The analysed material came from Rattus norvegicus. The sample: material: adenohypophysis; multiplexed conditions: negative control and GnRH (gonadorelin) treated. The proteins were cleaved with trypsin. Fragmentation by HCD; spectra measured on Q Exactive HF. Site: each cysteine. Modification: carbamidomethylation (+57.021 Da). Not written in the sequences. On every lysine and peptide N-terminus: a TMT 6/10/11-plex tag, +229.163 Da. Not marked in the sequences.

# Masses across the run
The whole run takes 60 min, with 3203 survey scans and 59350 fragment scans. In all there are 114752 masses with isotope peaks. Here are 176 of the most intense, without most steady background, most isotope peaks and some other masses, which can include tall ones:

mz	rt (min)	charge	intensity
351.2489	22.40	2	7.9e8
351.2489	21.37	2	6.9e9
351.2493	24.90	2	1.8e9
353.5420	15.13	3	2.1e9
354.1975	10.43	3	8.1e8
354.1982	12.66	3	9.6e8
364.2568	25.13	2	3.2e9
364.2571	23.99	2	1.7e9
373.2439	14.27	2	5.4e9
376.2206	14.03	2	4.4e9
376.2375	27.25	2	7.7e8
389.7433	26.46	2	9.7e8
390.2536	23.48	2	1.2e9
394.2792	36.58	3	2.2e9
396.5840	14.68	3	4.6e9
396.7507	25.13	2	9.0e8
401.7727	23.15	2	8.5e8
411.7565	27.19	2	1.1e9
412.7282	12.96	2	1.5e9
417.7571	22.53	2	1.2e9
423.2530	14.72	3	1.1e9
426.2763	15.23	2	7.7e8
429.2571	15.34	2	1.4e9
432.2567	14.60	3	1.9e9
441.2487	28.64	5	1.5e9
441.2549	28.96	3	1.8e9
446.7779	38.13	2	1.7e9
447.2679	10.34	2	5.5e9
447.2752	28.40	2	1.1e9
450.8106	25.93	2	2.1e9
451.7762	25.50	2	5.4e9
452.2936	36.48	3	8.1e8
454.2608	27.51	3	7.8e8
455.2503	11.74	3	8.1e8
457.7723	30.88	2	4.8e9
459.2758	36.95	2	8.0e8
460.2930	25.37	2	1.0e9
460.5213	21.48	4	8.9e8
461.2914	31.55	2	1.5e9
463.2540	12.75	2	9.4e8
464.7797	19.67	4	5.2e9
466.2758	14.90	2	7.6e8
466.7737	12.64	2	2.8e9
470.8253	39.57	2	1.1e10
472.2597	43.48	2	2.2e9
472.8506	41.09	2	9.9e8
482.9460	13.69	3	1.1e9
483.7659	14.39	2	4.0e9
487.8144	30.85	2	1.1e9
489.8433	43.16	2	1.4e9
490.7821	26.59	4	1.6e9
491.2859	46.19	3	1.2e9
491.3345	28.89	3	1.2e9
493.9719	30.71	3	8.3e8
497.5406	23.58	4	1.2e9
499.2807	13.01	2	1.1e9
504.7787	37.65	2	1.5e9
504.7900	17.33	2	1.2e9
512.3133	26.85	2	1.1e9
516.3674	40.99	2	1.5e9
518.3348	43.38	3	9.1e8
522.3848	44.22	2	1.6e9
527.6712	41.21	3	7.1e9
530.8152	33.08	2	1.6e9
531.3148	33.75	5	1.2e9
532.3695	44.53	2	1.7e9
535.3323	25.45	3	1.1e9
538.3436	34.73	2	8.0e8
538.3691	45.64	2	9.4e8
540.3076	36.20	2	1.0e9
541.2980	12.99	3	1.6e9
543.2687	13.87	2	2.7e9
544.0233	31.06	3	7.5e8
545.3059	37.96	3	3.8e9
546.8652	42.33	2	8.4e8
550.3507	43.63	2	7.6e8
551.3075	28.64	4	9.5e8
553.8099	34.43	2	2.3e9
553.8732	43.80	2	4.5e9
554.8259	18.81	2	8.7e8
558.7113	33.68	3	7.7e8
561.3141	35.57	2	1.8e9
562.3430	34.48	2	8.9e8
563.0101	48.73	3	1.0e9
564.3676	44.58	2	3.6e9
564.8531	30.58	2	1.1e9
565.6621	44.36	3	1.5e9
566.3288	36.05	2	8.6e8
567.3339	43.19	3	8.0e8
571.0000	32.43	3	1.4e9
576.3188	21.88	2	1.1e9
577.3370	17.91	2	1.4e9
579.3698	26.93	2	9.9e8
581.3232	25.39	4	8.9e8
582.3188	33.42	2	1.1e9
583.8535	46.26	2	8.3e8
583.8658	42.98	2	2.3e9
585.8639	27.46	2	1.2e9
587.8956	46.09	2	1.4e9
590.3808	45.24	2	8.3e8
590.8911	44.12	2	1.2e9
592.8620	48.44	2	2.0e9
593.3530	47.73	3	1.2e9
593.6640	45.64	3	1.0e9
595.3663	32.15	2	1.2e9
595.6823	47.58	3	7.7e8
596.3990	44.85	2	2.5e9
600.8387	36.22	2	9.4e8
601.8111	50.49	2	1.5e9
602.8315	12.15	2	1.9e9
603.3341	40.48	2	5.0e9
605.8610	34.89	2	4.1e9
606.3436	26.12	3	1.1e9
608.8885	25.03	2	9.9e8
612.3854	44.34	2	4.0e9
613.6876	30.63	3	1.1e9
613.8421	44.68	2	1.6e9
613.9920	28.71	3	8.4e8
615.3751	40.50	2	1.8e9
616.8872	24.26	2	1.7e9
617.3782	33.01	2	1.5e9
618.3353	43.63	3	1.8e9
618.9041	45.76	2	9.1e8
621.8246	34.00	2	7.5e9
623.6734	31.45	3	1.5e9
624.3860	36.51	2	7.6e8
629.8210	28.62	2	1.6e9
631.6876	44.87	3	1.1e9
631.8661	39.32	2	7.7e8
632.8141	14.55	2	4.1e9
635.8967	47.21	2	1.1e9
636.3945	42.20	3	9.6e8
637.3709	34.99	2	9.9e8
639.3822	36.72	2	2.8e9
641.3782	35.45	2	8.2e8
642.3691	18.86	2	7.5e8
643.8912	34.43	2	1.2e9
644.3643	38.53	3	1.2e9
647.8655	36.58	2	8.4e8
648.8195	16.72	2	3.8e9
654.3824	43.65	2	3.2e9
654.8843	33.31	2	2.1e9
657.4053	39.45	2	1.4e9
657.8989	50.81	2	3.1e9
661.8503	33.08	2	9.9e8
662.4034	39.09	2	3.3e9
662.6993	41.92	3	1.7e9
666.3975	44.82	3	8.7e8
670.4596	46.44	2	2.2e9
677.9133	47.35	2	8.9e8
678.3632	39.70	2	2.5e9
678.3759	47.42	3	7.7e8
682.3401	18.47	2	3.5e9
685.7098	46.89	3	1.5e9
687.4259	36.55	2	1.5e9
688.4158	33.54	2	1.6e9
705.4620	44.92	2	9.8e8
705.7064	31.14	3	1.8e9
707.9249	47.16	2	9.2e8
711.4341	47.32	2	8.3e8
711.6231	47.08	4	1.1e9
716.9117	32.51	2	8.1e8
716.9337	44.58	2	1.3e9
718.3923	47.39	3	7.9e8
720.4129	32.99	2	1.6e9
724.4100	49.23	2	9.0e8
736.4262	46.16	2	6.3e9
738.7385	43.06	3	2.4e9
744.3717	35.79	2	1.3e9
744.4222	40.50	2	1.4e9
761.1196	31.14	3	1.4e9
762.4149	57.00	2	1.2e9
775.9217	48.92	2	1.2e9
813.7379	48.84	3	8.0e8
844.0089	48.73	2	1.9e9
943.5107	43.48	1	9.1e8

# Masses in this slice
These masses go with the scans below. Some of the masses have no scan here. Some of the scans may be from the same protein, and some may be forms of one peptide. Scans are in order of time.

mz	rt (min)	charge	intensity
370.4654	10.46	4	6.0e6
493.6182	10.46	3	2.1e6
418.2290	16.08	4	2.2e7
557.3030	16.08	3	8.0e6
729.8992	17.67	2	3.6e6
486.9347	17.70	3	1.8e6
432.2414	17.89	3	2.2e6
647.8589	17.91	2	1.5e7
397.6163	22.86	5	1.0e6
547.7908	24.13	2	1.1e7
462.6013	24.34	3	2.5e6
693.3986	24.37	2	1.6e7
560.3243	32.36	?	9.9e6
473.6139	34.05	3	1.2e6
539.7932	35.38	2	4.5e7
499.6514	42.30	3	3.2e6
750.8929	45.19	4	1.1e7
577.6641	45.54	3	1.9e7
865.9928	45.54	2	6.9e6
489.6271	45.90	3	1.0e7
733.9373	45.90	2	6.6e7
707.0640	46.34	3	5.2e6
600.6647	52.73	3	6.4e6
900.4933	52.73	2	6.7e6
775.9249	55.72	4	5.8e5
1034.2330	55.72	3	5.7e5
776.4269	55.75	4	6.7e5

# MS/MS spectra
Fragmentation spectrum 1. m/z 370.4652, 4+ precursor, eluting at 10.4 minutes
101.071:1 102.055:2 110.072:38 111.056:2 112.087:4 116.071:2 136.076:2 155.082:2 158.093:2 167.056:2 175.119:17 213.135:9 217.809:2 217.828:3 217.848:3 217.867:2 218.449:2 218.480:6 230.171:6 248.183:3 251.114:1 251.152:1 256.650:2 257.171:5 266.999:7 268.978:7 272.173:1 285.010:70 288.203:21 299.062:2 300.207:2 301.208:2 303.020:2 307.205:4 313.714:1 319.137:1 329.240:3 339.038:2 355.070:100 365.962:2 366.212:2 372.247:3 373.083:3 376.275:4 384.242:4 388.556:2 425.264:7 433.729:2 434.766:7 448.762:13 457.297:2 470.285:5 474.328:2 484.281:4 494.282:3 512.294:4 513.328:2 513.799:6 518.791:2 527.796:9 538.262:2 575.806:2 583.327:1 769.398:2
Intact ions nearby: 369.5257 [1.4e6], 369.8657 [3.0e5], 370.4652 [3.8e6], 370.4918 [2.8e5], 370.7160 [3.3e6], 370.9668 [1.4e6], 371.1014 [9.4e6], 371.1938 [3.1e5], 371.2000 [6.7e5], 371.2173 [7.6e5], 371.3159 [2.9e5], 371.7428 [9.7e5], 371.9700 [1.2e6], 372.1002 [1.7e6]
Suggested sequence: VQRPGEASHLR 99%
Fragment matches: 101.071 imm Q, 102.055 imm E, 110.072 imm H, 112.087 imm R-NH3, 158.093 y1-NH3, 175.119 y1, 213.135 y3^2, 230.171 intact tag, 256.650 y4^2, 288.203 y2, 307.205 b3^2, 329.240 b1, 365.962 p-H2O^4, 366.212 p-NH3^4, 384.242 b5^2, 425.264 y3, 433.729 y8^2, 448.762 b6^2, 457.297 b2, 484.281 b7^2, 494.282 y4-H2O, 512.294 y4, 518.791 b8-H2O^2, 527.796 b8^2, 575.806 y10^2, 583.327 y5, 769.398 y7

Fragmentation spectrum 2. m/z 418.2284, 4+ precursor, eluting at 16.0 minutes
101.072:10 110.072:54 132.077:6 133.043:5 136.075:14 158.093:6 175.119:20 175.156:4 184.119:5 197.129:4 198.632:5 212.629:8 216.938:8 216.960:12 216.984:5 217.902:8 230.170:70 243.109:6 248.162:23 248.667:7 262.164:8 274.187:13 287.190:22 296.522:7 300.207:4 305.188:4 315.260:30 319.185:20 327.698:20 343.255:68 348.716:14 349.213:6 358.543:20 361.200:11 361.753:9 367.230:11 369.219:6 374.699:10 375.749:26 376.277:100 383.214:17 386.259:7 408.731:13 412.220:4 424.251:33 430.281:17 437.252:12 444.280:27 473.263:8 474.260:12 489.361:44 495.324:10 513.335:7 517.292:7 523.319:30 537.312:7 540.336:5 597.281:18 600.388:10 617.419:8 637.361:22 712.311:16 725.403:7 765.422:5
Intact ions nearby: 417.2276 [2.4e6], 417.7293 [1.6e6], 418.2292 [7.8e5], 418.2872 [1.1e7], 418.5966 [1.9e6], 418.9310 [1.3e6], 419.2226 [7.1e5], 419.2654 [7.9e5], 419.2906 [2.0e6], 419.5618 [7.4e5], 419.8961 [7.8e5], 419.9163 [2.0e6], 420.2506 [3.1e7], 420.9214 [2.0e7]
Suggested sequence: KYHADCYVR 99%
Fragment matches: 110.072 imm H, 133.043 imm C(cam), 136.075 imm Y, 158.093 y1-NH3, 175.119 y1, 230.170 intact tag, 274.187 y2, 296.522 b3^3, 358.543 b5^3, 375.749 b2^2, 437.252 y3, 444.280 b3^2, 537.312 b5^2, 597.281 y4, 712.311 y5

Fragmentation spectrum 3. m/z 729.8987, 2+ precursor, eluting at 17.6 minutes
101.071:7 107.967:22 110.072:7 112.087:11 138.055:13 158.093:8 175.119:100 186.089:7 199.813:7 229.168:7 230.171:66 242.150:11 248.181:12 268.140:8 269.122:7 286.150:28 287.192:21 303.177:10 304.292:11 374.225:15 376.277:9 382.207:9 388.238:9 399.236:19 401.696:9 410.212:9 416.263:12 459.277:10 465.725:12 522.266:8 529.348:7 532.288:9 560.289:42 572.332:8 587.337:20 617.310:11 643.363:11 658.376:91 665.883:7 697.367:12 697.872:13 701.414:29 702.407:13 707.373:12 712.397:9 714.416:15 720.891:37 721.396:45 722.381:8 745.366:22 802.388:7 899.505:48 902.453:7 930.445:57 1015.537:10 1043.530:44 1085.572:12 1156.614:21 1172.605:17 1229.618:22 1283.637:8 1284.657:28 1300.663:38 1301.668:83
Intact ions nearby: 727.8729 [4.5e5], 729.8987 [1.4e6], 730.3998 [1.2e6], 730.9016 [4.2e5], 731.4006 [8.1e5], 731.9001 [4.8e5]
Suggested sequence: GSGEGQGQILQR 99%
Fragment matches: 101.071 imm Q, 112.087 imm R-NH3, 158.093 y1-NH3, 175.119 y1, 186.089 internal GQ, 230.171 intact tag, 242.150 internal QI, 286.150 y2-NH3, 287.192 b1, 303.177 y2, 374.225 b2, 399.236 y3-NH3, 416.263 y3, 529.348 y4, 560.289 b4, 617.310 b5, 714.416 y6, 720.891 p-H2O^2, 721.396 p-H2O^2 M+1, 745.366 b6, 802.388 b7, 899.505 y8, 902.453 a8, 930.445 b8, 1015.537 a9, 1043.530 b9, 1085.572 y10, 1156.614 b10, 1172.605 y11, 1284.657 b11

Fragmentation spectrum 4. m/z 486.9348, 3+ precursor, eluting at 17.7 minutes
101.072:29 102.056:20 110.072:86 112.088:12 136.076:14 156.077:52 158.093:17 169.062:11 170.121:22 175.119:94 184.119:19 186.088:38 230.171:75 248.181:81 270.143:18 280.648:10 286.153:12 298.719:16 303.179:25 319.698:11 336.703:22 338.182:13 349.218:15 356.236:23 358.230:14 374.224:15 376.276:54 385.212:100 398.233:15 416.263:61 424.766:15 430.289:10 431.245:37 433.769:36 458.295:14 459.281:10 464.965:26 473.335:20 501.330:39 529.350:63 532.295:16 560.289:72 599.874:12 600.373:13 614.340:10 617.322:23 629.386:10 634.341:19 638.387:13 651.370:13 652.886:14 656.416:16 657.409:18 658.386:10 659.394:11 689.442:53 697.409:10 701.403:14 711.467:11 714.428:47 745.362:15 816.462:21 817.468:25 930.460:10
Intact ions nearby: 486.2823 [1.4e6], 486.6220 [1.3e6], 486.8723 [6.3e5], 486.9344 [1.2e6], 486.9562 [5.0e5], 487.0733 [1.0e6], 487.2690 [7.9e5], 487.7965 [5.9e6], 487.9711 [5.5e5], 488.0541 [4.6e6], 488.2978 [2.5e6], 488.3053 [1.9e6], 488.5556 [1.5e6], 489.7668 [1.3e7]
Same neutral mass as scan 3, in a different charge state and at about the same time. Recurring here: that scan's b4, b6, b8, y1, y2, y3, y4 and y6.
Suggested sequence: GSGEGQGQILQR 99%
Fragment matches: 101.072 imm Q, 102.056 imm E, 112.088 imm R-NH3, 158.093 y1-NH3, 175.119 y1, 230.171 intact tag, 286.153 y2-NH3, 303.179 y2, 374.224 b2, 416.263 y3, 431.245 b3, 529.350 y4, 532.295 a4, 560.289 b4, 657.409 y5, 697.409 y6-NH3, 714.428 y6, 745.362 b6, 930.460 b8

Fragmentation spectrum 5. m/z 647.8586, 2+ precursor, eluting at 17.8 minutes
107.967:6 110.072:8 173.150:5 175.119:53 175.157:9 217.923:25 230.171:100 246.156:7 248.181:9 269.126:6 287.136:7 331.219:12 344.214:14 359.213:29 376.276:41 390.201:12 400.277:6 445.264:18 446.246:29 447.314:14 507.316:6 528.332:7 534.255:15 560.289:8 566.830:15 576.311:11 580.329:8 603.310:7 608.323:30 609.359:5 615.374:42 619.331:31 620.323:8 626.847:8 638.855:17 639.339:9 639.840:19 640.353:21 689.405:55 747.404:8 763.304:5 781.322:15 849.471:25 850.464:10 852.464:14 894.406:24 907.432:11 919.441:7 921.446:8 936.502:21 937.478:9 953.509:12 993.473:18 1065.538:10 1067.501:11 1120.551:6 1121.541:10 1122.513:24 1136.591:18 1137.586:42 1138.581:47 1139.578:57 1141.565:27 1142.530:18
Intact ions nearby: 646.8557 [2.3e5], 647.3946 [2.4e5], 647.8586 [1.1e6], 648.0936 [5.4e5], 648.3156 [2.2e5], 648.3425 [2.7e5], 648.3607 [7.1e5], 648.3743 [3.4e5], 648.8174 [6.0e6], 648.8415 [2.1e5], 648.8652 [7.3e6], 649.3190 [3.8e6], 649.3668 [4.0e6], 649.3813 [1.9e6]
Suggested sequence: ESPSGTMK 98%
Fragment matches: 230.171 intact tag, 331.219 a1, 359.213 b1, 376.276 y1, 446.246 b2, 507.316 y2, 638.855 p-H2O^2, 639.339 p-NH3^2, 849.471 y6, 919.441 b7, 936.502 y7

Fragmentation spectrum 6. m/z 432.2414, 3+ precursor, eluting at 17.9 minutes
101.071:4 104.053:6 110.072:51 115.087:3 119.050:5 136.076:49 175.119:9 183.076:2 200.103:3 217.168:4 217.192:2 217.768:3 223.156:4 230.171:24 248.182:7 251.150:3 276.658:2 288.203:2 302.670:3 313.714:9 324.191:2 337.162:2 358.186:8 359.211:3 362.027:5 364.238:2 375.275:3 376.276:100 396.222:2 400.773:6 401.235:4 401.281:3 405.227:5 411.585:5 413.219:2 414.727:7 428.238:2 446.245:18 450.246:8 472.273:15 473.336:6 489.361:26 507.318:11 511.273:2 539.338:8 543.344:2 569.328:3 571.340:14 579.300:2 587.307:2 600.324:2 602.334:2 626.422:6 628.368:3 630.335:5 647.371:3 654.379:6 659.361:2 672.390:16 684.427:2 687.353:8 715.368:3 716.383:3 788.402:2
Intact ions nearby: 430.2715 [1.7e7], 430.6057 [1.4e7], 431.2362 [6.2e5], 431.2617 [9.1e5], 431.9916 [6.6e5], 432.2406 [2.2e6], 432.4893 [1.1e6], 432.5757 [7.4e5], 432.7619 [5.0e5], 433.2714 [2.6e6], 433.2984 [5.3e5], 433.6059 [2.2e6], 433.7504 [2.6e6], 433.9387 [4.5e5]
Same neutral mass as scan 5, at another charge and at about the same time. Shared peaks include scan 5's b1, b2, y1 and y2.
Suggested sequence: ESPSGTMK 99%
Fragment matches: 104.053 imm M, 230.171 intact tag, 324.191 y4-H2O^2, 359.211 b1, 376.276 y1, 428.238 b2-H2O, 446.245 b2, 507.318 y2, 602.334 a4, 630.335 b4, 647.371 y4-H2O, 659.361 a5, 687.353 b5, 788.402 b6

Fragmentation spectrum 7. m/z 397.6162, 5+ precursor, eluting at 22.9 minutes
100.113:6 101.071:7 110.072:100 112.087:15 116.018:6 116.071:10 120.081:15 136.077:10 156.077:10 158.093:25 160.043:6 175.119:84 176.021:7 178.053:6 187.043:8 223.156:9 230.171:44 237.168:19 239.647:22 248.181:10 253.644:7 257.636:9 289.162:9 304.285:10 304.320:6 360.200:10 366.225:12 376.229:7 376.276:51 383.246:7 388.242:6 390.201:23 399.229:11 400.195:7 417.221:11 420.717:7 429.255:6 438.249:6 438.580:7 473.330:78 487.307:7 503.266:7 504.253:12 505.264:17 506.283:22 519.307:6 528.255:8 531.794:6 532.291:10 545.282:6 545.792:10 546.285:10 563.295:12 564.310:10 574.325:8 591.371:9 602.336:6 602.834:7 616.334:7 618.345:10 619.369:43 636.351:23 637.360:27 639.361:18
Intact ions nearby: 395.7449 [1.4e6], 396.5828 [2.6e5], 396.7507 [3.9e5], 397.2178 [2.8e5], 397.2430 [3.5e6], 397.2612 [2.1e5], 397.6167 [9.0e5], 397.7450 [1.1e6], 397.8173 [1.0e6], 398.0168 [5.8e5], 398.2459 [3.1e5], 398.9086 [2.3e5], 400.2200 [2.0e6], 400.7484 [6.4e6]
Suggested sequence: CLAHELHLHVQQNR 99%
Fragment matches: 101.071 imm Q, 110.072 imm H, 112.087 imm R-NH3, 158.093 y1-NH3, 175.119 y1, 230.171 intact tag, 289.162 y2, 390.201 b1, 400.195 y3-NH3, 417.221 y3, 420.717 b5^2, 528.255 y4-NH3, 532.291 y13^3, 545.282 y4, 545.792 b7^2, 564.310 y9-NH3^2, 574.325 b3, 602.336 b8^2, 602.834 b8^2 M+1

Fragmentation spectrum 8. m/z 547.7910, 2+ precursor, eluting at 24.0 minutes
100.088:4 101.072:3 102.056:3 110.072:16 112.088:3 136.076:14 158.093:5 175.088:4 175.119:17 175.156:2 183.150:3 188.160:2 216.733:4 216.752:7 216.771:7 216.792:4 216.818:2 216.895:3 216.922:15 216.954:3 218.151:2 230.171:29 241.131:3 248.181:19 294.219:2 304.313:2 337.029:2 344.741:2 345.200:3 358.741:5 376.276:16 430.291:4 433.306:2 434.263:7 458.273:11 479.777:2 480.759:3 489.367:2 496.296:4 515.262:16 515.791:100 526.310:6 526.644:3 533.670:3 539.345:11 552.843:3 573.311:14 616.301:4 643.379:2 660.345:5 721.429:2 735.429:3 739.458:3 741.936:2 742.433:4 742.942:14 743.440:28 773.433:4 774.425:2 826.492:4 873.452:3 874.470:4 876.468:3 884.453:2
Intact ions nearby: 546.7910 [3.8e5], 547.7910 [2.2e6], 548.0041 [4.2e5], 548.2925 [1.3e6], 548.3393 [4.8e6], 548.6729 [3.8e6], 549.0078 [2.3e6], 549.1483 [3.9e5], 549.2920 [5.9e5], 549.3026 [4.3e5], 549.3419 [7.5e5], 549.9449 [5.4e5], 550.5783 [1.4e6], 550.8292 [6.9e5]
Suggested sequence: DIDSLM[+15.9949]R 90%
Fragment matches: 112.088 imm R-NH3, 158.093 y1-NH3, 175.119 y1, 230.171 intact tag, 345.200 b1, 430.291 a2, 458.273 y4-CH4SO, 515.791 p-CH4SO^2, 573.311 b3, 660.345 b4, 773.433 b5

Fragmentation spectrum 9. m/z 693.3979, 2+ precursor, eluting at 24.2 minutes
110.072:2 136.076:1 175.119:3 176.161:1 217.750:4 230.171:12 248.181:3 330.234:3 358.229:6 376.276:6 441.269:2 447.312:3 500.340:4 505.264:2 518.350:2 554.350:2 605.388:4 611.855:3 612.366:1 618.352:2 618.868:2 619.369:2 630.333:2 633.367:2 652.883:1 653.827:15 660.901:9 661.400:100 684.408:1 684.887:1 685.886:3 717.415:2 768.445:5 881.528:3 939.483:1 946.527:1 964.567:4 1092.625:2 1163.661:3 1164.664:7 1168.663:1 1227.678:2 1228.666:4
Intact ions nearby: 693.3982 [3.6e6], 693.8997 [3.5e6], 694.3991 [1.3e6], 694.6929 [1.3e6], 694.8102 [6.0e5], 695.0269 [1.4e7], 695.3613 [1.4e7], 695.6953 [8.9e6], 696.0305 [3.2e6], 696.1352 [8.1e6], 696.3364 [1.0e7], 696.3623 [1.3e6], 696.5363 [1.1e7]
Suggested sequence: QM[+15.9949]IYSAAK 99%
Fragment matches: 136.076 imm Y, 230.171 intact tag, 330.234 a1, 358.229 b1, 376.276 y1, 441.269 y6^2, 447.312 y2, 500.340 y3-H2O, 505.264 b2, 518.350 y3, 554.350 b3-CH4SO, 605.388 y4, 618.352 b3, 661.400 p-CH4SO^2, 684.887 p-NH3^2, 717.415 b4-CH4SO, 768.445 y5, 881.528 y6, 939.483 b6, 946.527 b7-CH4SO, 964.567 y7-CH4SO

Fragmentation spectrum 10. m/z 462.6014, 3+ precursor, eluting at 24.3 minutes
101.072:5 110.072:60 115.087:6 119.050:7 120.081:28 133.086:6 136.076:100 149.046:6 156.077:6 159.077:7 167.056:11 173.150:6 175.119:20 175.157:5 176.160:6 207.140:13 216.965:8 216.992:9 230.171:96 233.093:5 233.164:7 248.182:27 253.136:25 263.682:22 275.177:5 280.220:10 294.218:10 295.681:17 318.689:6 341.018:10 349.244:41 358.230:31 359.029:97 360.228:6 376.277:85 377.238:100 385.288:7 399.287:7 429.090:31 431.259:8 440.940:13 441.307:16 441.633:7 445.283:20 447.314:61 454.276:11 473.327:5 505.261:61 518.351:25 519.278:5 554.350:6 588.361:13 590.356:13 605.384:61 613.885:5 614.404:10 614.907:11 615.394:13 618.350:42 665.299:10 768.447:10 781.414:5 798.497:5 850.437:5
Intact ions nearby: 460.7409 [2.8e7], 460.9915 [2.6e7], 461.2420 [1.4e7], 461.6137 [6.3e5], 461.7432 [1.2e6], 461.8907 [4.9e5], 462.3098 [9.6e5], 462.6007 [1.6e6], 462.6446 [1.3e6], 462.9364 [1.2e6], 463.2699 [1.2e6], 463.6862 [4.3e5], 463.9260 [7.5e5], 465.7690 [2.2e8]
The same neutral mass as scan 9, at another charge and at about the same time. Recurring here: scan 9's b1, b2, b3, y1, y2, y3, y4 and y5.
Suggested sequence: QM[+15.9949]IYSAAK 99%
Fragment matches: 101.072 imm Q, 136.076 imm Y, 230.171 intact tag, 358.230 b1, 376.277 y1, 447.314 y2, 505.261 b2, 518.351 y3, 554.350 b3-CH4SO, 588.361 y4-NH3, 590.356 a3, 605.384 y4, 618.350 b3, 768.447 y5, 781.414 b4, 850.437 b5-H2O

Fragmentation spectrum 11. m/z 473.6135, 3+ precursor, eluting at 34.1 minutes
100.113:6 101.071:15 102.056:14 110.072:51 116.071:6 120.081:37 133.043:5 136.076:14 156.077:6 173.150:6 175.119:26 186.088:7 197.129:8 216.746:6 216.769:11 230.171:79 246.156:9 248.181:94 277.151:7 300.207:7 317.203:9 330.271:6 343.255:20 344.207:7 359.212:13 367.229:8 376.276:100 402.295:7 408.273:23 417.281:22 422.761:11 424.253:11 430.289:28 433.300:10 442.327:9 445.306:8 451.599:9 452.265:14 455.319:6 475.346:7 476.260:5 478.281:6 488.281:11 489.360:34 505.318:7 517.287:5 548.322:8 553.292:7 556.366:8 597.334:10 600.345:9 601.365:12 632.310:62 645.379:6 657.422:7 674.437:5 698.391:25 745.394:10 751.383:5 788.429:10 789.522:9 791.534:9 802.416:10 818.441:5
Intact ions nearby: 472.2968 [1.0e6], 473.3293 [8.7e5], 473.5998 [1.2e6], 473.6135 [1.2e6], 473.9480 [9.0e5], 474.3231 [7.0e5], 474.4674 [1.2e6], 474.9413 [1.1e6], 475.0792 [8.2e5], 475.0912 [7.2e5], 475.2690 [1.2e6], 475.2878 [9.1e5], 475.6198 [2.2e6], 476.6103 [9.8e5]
Suggested sequence: DATDLGQLK 99%
Fragment matches: 101.071 imm Q, 230.171 intact tag, 317.203 a1, 376.276 y1, 489.360 y2, 517.287 b3, 632.310 b4, 674.437 y4, 745.394 b5, 802.416 b6

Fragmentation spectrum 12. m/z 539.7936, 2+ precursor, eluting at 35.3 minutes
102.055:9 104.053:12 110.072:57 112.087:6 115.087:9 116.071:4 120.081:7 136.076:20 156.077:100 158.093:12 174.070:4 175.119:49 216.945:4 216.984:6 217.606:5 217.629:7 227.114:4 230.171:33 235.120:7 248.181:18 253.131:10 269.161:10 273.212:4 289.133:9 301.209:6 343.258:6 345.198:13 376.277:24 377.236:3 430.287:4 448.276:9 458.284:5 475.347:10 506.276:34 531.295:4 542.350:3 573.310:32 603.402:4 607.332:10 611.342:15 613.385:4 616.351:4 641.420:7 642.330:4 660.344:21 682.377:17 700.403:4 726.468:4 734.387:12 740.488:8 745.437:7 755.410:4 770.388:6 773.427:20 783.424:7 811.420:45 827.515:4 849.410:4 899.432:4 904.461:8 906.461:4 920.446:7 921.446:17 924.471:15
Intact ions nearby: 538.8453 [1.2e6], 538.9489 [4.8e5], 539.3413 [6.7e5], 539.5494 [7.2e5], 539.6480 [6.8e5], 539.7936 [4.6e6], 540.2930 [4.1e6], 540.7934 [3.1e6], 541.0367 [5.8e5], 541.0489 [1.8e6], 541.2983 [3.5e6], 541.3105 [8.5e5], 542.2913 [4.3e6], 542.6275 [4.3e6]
Against scan 8, the neutral mass is about 15.99 Da lighter. Recurring here: that scan's b1, b3, b4, b5 and y1.
Suggested sequence: DIDSLMR 98%
Fragment matches: 104.053 imm M, 112.087 imm R-NH3, 158.093 y1-NH3, 175.119 y1, 230.171 intact tag, 289.133 y2-NH3, 345.198 b1, 430.287 a2, 458.284 b2, 506.276 y4, 573.310 b3, 642.330 b4-H2O, 660.344 b4, 734.387 y6, 755.410 b5-H2O, 773.427 b5, 904.461 b6

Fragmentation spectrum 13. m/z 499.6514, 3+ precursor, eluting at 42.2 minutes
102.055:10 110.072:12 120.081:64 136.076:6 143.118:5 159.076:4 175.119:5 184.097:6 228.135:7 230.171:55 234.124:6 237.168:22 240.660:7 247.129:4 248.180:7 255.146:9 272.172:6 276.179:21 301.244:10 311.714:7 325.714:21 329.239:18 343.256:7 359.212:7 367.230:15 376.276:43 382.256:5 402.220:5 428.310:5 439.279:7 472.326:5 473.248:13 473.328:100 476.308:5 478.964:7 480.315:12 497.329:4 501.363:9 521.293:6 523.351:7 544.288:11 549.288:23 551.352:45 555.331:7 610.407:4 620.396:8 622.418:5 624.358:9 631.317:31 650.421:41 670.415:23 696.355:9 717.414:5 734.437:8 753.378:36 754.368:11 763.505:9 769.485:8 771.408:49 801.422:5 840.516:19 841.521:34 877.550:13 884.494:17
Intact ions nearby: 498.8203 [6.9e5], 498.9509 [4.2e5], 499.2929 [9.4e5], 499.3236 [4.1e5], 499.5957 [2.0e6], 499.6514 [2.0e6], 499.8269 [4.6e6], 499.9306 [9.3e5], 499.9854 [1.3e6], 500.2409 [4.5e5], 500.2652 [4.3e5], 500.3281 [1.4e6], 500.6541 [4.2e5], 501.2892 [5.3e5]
Suggested sequence: HLAVLNFPK 99%
Fragment matches: 110.072 imm H, 120.081 imm F, 228.135 internal LN, 230.171 intact tag, 237.168 y2^2, 240.660 b2^2, 276.179 b3^2, 325.714 b4^2, 359.212 y4-NH3^2, 367.230 b1, 376.276 y1, 382.256 b5^2, 439.279 b6^2, 473.328 y2, 480.315 b2, 523.351 a3, 551.352 b3, 620.396 y3, 650.421 b4, 717.414 y4-NH3, 734.437 y4, 763.505 b5, 877.550 b6
Apparently also in the isolation window: DGFFGLSASNPR (3+), giving 175.119 y1, 272.172 y2, 402.220 b2, 473.248 y4, 544.288 y5, 549.288 b3, 631.317 y6, 696.355 b4, 753.378 b5, 801.422 y8

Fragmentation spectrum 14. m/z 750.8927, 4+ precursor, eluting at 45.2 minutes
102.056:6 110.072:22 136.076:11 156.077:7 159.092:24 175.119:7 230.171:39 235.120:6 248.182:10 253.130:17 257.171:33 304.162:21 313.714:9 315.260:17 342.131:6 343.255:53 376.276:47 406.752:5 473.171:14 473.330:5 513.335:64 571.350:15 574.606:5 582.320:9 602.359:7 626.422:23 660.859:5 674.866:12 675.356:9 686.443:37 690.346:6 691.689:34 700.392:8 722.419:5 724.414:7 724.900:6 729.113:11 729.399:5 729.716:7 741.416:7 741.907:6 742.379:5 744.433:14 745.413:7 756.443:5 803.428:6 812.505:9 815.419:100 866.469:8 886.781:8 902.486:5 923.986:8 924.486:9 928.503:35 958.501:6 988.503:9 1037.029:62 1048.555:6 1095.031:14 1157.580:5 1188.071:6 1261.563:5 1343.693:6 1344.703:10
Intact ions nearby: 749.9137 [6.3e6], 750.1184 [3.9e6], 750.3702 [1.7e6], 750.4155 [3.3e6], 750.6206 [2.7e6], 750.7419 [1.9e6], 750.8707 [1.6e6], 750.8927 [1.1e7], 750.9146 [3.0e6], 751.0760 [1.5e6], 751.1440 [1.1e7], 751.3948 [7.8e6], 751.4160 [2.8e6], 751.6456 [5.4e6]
Suggested sequence: IPMEDIPEDEDKCSAWLHK 99%
Fragment matches: 102.056 imm E, 110.072 imm H, 159.092 imm W, 230.171 intact tag, 257.171 y2^2, 313.714 y3^2, 315.260 a1, 342.131 internal PED, 343.255 b1, 376.276 y1, 406.752 y4^2, 473.171 internal PMED, 513.335 y2, 571.350 b3, 626.422 y3, 691.689 y13^3, 700.392 b4, 744.433 y8^2, 812.505 y4, 815.419 b5, 866.469 y10^2, 923.986 y11^2, 924.486 y11^2 M+1, 928.503 b6, 988.503 y12^2, 1037.029 y13^2, 1095.031 b15^2, 1188.071 b16^2

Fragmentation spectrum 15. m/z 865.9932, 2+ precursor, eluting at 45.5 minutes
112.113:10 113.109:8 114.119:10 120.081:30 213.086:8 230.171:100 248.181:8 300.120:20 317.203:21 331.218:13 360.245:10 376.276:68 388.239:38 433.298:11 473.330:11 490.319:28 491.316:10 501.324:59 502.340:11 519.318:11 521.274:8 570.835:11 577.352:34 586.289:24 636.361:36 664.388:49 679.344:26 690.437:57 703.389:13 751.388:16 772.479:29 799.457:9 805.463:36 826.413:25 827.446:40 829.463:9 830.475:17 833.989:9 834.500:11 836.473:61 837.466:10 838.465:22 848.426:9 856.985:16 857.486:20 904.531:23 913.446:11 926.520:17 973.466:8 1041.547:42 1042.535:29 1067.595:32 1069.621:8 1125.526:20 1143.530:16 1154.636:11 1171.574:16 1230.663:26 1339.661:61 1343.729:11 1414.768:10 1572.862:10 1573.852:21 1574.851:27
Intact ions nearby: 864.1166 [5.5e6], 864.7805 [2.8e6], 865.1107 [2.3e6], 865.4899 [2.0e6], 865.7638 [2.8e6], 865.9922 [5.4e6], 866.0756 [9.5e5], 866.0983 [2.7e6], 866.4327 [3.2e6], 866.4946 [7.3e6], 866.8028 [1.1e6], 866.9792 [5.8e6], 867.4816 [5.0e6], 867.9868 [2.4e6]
Suggested sequence: SALYYVDLSGGK 99%
Fragment matches: 230.171 intact tag, 317.203 b1, 360.245 a2, 376.276 y1, 388.239 b2, 433.298 y2, 473.330 a3, 490.319 y3, 501.324 b3, 577.352 y4, 664.388 b4, 690.437 y5, 799.457 a5, 805.463 y6, 827.446 b5, 856.985 p-H2O^2, 857.486 p-NH3^2, 904.531 y7, 926.520 b6, 1041.547 b7, 1067.595 y8, 1154.636 b8, 1230.663 y9, 1414.768 y11

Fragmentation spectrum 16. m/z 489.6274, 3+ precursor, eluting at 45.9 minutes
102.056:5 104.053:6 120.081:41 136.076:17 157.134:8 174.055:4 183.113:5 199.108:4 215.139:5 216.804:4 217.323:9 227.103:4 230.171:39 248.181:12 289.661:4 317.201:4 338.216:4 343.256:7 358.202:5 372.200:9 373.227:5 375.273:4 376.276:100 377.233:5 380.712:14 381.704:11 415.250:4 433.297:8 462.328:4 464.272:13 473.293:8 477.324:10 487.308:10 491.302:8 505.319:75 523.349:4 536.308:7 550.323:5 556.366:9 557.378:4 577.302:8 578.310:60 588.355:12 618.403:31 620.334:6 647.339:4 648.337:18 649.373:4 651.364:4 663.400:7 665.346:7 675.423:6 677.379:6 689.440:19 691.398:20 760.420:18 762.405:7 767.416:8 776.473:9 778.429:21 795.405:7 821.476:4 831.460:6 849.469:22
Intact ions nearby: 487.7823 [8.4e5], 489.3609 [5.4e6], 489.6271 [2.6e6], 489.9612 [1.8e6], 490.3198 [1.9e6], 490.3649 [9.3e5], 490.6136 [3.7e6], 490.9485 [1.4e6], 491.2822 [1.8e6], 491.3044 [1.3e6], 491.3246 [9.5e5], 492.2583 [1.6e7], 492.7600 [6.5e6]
Suggested sequence: SFNLSALEK 99%
Fragment matches: 102.056 imm E, 120.081 imm F, 230.171 intact tag, 317.201 b1, 376.276 y1, 464.272 b2, 487.308 y2-H2O, 505.319 y2, 550.323 a3, 578.310 b3, 618.403 y3, 663.400 a4, 689.440 y4, 691.398 b4, 760.420 b5-H2O, 776.473 y5, 778.429 b5, 821.476 a6, 831.460 b6-H2O, 849.469 b6

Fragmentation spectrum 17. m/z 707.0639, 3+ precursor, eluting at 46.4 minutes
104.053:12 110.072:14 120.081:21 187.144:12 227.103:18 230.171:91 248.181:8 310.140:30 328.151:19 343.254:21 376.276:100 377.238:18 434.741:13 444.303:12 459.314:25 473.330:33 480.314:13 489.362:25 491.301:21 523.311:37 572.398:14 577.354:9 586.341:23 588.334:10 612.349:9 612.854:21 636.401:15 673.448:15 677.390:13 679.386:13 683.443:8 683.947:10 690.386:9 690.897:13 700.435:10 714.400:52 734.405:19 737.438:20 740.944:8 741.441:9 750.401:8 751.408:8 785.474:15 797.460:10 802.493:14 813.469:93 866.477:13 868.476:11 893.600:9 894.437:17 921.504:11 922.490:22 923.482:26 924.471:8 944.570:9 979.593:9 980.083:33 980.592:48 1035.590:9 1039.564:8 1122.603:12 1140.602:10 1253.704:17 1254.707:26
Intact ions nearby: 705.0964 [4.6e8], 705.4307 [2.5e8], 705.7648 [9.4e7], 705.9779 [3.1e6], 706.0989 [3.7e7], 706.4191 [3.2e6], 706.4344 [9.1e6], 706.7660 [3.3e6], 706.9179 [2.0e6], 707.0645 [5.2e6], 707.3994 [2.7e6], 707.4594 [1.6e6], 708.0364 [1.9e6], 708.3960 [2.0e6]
Suggested sequence: LQDQVPETIETLM[+15.9949]K 99%
Fragment matches: 104.053 imm M, 230.171 intact tag, 310.140 internal PET-H2O, 328.151 internal PET, 343.254 b1, 376.276 y1, 459.314 y2-CH4SO, 523.311 y2, 572.398 y3-CH4SO, 586.341 b3, 636.401 y3, 673.448 y4-CH4SO, 714.400 b4, 737.438 y4, 785.474 a5, 802.493 y5-CH4SO, 813.469 b5, 866.477 y5, 1039.564 b7, 1122.603 b8-H2O, 1140.602 b8, 1253.704 b9, 1254.707 b9 M+1

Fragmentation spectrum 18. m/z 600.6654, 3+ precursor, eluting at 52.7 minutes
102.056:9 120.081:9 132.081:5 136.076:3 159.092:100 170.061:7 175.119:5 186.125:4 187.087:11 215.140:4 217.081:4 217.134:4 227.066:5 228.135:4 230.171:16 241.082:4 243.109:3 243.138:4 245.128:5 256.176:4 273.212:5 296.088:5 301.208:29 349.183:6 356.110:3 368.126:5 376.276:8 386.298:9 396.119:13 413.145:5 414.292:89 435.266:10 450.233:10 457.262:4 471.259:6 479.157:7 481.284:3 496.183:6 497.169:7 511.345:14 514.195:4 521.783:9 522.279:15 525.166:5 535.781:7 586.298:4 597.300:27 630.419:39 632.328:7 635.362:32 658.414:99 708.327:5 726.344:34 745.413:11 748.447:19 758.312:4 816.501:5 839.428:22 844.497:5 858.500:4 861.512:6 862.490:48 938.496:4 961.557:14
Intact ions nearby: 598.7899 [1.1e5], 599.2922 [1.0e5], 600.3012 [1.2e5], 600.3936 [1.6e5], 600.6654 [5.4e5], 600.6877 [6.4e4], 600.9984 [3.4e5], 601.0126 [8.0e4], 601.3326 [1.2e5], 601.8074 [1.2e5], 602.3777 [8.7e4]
Suggested sequence: YELLNVLEFTSSR 99%
Fragment matches: 102.056 imm E, 120.081 imm F, 136.076 imm Y, 175.119 y1, 230.171 intact tag, 245.128 y2-NH3, 349.183 y3, 450.233 y4, 522.279 b2, 597.300 y5, 635.362 b3, 708.327 y6-H2O, 726.344 y6, 748.447 b4, 839.428 y7, 862.490 b5, 938.496 y8, 961.557 b6

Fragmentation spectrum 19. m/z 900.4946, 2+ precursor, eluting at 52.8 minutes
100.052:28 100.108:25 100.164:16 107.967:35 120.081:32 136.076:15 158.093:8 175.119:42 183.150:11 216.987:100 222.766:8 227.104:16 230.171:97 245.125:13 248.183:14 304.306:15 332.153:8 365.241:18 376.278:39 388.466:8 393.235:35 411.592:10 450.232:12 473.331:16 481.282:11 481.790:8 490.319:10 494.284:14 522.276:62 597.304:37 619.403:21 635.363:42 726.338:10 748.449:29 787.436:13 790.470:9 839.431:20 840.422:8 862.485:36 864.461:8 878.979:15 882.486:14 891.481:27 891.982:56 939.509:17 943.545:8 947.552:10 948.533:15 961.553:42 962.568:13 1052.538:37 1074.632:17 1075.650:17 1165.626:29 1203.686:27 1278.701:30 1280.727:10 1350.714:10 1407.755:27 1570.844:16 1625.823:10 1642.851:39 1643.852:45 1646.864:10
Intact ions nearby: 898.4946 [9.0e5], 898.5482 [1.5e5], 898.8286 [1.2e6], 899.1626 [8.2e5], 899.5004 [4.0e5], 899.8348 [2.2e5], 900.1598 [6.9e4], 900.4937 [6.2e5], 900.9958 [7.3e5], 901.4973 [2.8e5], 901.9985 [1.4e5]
The same neutral mass as scan 18, at another charge and at about the same time. Recurring here: that scan's b4, b5, b6, y1, y4, y5, y6 and y7.
Suggested sequence: YELLNVLEFTSSR 99%
Fragment matches: 120.081 imm F, 136.076 imm Y, 158.093 y1-NH3, 175.119 y1, 230.171 intact tag, 245.125 y2-NH3, 332.153 y3-NH3, 365.241 a1, 393.235 b1, 450.232 y4, 494.284 a2, 522.276 b2, 597.304 y5, 635.363 b3, 726.338 y6, 748.449 b4, 839.431 y7, 862.485 b5, 891.481 p-H2O^2, 891.982 p-NH3^2, 943.545 b6-H2O, 961.553 b6, 1052.538 y9, 1074.632 b7, 1165.626 y10, 1203.686 b8, 1278.701 y11, 1407.755 y12

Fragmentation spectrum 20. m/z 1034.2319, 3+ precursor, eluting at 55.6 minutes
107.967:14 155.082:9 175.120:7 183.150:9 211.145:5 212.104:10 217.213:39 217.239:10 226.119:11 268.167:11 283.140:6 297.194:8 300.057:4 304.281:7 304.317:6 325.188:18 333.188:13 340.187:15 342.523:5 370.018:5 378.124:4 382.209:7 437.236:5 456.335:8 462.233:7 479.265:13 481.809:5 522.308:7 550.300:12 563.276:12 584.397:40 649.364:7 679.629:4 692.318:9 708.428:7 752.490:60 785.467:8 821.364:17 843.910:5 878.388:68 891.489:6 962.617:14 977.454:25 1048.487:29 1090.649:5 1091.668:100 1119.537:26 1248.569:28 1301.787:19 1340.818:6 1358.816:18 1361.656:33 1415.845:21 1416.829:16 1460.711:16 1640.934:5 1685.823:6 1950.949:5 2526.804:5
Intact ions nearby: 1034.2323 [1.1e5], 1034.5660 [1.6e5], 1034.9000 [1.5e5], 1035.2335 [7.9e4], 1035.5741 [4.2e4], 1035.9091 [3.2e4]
Suggested sequence: LLQPAPLEPLGGPGAVLEAAVGEETEGTR 99%
Fragment matches: 155.082 internal GP, 175.120 y1, 183.150 internal PL-CO, 211.145 internal PL, 212.104 internal GGP, 226.119 internal QP, 268.167 internal PLG, 283.140 internal GPGA, 325.188 internal PLGG, 333.188 y3, 340.187 internal PLE, 437.236 internal PLEP, 456.335 b2, 462.233 y4, 479.265 internal PLGGPG, 563.276 y5, 584.397 b3, 692.318 y6, 752.490 b5, 821.364 y7, 878.388 y8, 962.617 b7, 977.454 y9, 1048.487 y10, 1091.668 b8, 1119.537 y11, 1248.569 y12, 1301.787 b10, 1340.818 b11-H2O, 1358.816 b11, 1361.656 y13, 1415.845 b12, 1460.711 y14, 1640.934 b15, 1685.823 y17

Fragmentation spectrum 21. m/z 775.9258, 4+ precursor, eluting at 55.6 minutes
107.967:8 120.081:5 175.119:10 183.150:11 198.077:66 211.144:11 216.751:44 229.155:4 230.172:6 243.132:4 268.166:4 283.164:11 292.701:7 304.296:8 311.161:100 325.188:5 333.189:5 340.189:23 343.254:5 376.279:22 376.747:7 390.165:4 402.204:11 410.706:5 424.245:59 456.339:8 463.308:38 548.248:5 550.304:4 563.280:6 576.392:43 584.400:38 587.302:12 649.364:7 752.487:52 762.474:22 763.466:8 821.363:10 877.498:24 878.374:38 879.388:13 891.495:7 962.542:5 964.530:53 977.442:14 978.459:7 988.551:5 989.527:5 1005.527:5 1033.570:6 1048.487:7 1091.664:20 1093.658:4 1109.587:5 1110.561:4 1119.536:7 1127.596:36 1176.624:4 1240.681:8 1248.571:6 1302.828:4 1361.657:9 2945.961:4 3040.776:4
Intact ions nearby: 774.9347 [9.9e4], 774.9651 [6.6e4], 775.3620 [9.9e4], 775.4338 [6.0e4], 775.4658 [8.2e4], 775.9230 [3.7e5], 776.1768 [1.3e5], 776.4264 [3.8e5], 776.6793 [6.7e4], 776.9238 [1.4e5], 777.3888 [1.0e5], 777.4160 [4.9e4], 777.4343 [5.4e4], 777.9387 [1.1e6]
The same neutral mass as scan 20, in a different charge state and at about the same time. The peaks in common include scan 20's y5, y7, y8, y9, y10, y11, y12 and y13.
Suggested sequence: LLQPAPLEPLGGPGAVLEAAVGEETEGTR 99%
Fragment matches: 175.119 y1, 230.172 intact tag, 268.166 internal PLG, 325.188 internal PLGG, 333.189 y3, 340.189 internal PLE, 343.254 b1, 456.339 b2, 563.280 y5, 584.400 b3, 752.487 b5, 821.363 y7, 878.374 y8, 977.442 y9, 1048.487 y10, 1091.664 b8, 1119.536 y11, 1248.571 y12, 1361.657 y13

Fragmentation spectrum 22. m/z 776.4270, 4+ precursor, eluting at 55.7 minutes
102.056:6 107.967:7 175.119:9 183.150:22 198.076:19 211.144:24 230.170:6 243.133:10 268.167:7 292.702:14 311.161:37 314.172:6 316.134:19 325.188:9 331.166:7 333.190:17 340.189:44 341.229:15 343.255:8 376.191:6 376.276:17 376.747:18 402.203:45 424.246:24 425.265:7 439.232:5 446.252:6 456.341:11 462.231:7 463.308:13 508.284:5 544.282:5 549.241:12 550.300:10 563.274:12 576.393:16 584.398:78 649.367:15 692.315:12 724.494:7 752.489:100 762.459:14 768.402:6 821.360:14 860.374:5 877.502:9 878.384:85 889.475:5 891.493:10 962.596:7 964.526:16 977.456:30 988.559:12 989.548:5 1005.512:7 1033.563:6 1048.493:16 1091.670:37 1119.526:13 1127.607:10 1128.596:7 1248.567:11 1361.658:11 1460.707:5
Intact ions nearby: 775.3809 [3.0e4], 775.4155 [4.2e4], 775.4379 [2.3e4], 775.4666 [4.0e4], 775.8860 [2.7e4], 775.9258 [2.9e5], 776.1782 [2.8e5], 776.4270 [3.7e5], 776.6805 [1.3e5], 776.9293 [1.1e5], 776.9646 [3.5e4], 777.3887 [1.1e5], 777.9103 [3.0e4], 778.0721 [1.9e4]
Suggested sequence: LLQPAPLEPLGGPGAVLEAAVGEETEGTR picked at isotope +2 99%
Fragment matches: 102.056 imm E, 175.119 y1, 183.150 internal PL-CO, 211.144 internal PL, 230.170 intact tag, 243.133 internal LE, 268.167 internal PLG, 314.172 internal LEA, 325.188 internal PLGG, 333.190 y3, 340.189 internal PLE, 343.255 b1, 456.341 b2, 462.231 y4, 563.274 y5, 584.398 b3, 692.315 y6, 724.494 a5, 752.489 b5, 821.360 y7, 860.374 y8-H2O, 878.384 y8, 977.456 y9, 1005.512 y21^2, 1048.493 y10, 1091.670 b8, 1119.526 y11, 1248.567 y12, 1361.658 y13, 1460.707 y14

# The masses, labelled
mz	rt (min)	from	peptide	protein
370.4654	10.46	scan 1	VQRPGEASHLR	Sbf1
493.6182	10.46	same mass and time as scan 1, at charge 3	VQRPGEASHLR	Sbf1
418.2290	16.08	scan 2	KYHADCYVR	Agpat4
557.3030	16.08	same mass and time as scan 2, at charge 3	KYHADCYVR	Agpat4
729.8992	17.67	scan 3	GSGEGQGQILQR	Sbf1
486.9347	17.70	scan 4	GSGEGQGQILQR	Sbf1
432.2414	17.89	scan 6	ESPSGTMK	Apeh
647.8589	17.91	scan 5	ESPSGTMK	Apeh
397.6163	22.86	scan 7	CLAHELHLHVQQNR	Sbf1
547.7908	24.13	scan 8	DIDSLM[+15.9949]R	Atp8a1
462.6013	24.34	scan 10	QM[+15.9949]IYSAAK	Prrc1
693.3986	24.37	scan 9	QM[+15.9949]IYSAAK	Prrc1
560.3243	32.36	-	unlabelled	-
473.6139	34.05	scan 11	DATDLGQLK	Orc5
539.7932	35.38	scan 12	DIDSLMR	Atp8a1
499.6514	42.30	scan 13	HLAVLNFPK	Orc5
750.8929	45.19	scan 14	IPMEDIPEDEDKCSAWLHK	Agpat4
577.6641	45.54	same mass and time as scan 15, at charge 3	SALYYVDLSGGK	Apeh
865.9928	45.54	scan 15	SALYYVDLSGGK	Apeh
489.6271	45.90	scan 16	SFNLSALEK	Apeh
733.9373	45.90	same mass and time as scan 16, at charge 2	SFNLSALEK	Apeh
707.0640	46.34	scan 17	LQDQVPETIETLM[+15.9949]K	Atp8a1
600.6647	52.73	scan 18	YELLNVLEFTSSR	Atp8a1
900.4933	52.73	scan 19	YELLNVLEFTSSR	Atp8a1
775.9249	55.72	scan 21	LLQPAPLEPLGGPGAVLEAAVGEETEGTR	Snx4
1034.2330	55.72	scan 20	LLQPAPLEPLGGPGAVLEAAVGEETEGTR	Snx4
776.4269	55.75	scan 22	LLQPAPLEPLGGPGAVLEAAVGEETEGTR picked at isotope +2	Snx4

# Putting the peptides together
- Scans 1, 3, 4 and 7: 3 peptides of SET binding factor 1 (Sbf1, M0RAP5). These scans cover residues 19-30, 489-499 and 600-613 of its 1893 residues.
- Scans 2 and 14: 2 peptides of 1-acyl-sn-glycerol-3-phosphate acyltransferase delta (Agpat4, Q924S1). These scans cover residues 248-256 and 258-276 of its 378 residues.
- Scans 5, 6, 15 and 16: 3 peptides of Acylamino-acid-releasing enzyme (Apeh, P13676). These scans cover residues 96-103, 132-140 and 280-291 of its 732 residues.
- Scans 8, 12, 17, 18 and 19: 3 peptides of Phospholipid-transporting ATPase (Atp8a1, A6JDA0). These scans cover residues 208-214, 526-538 and 648-661 of its 1088 residues.
- Scans 11 and 13: 2 peptides of Origin recognition complex subunit 5 (Orc5, A0A0G2K6D6). These scans cover residues 227-235 and 284-292 of its 496 residues.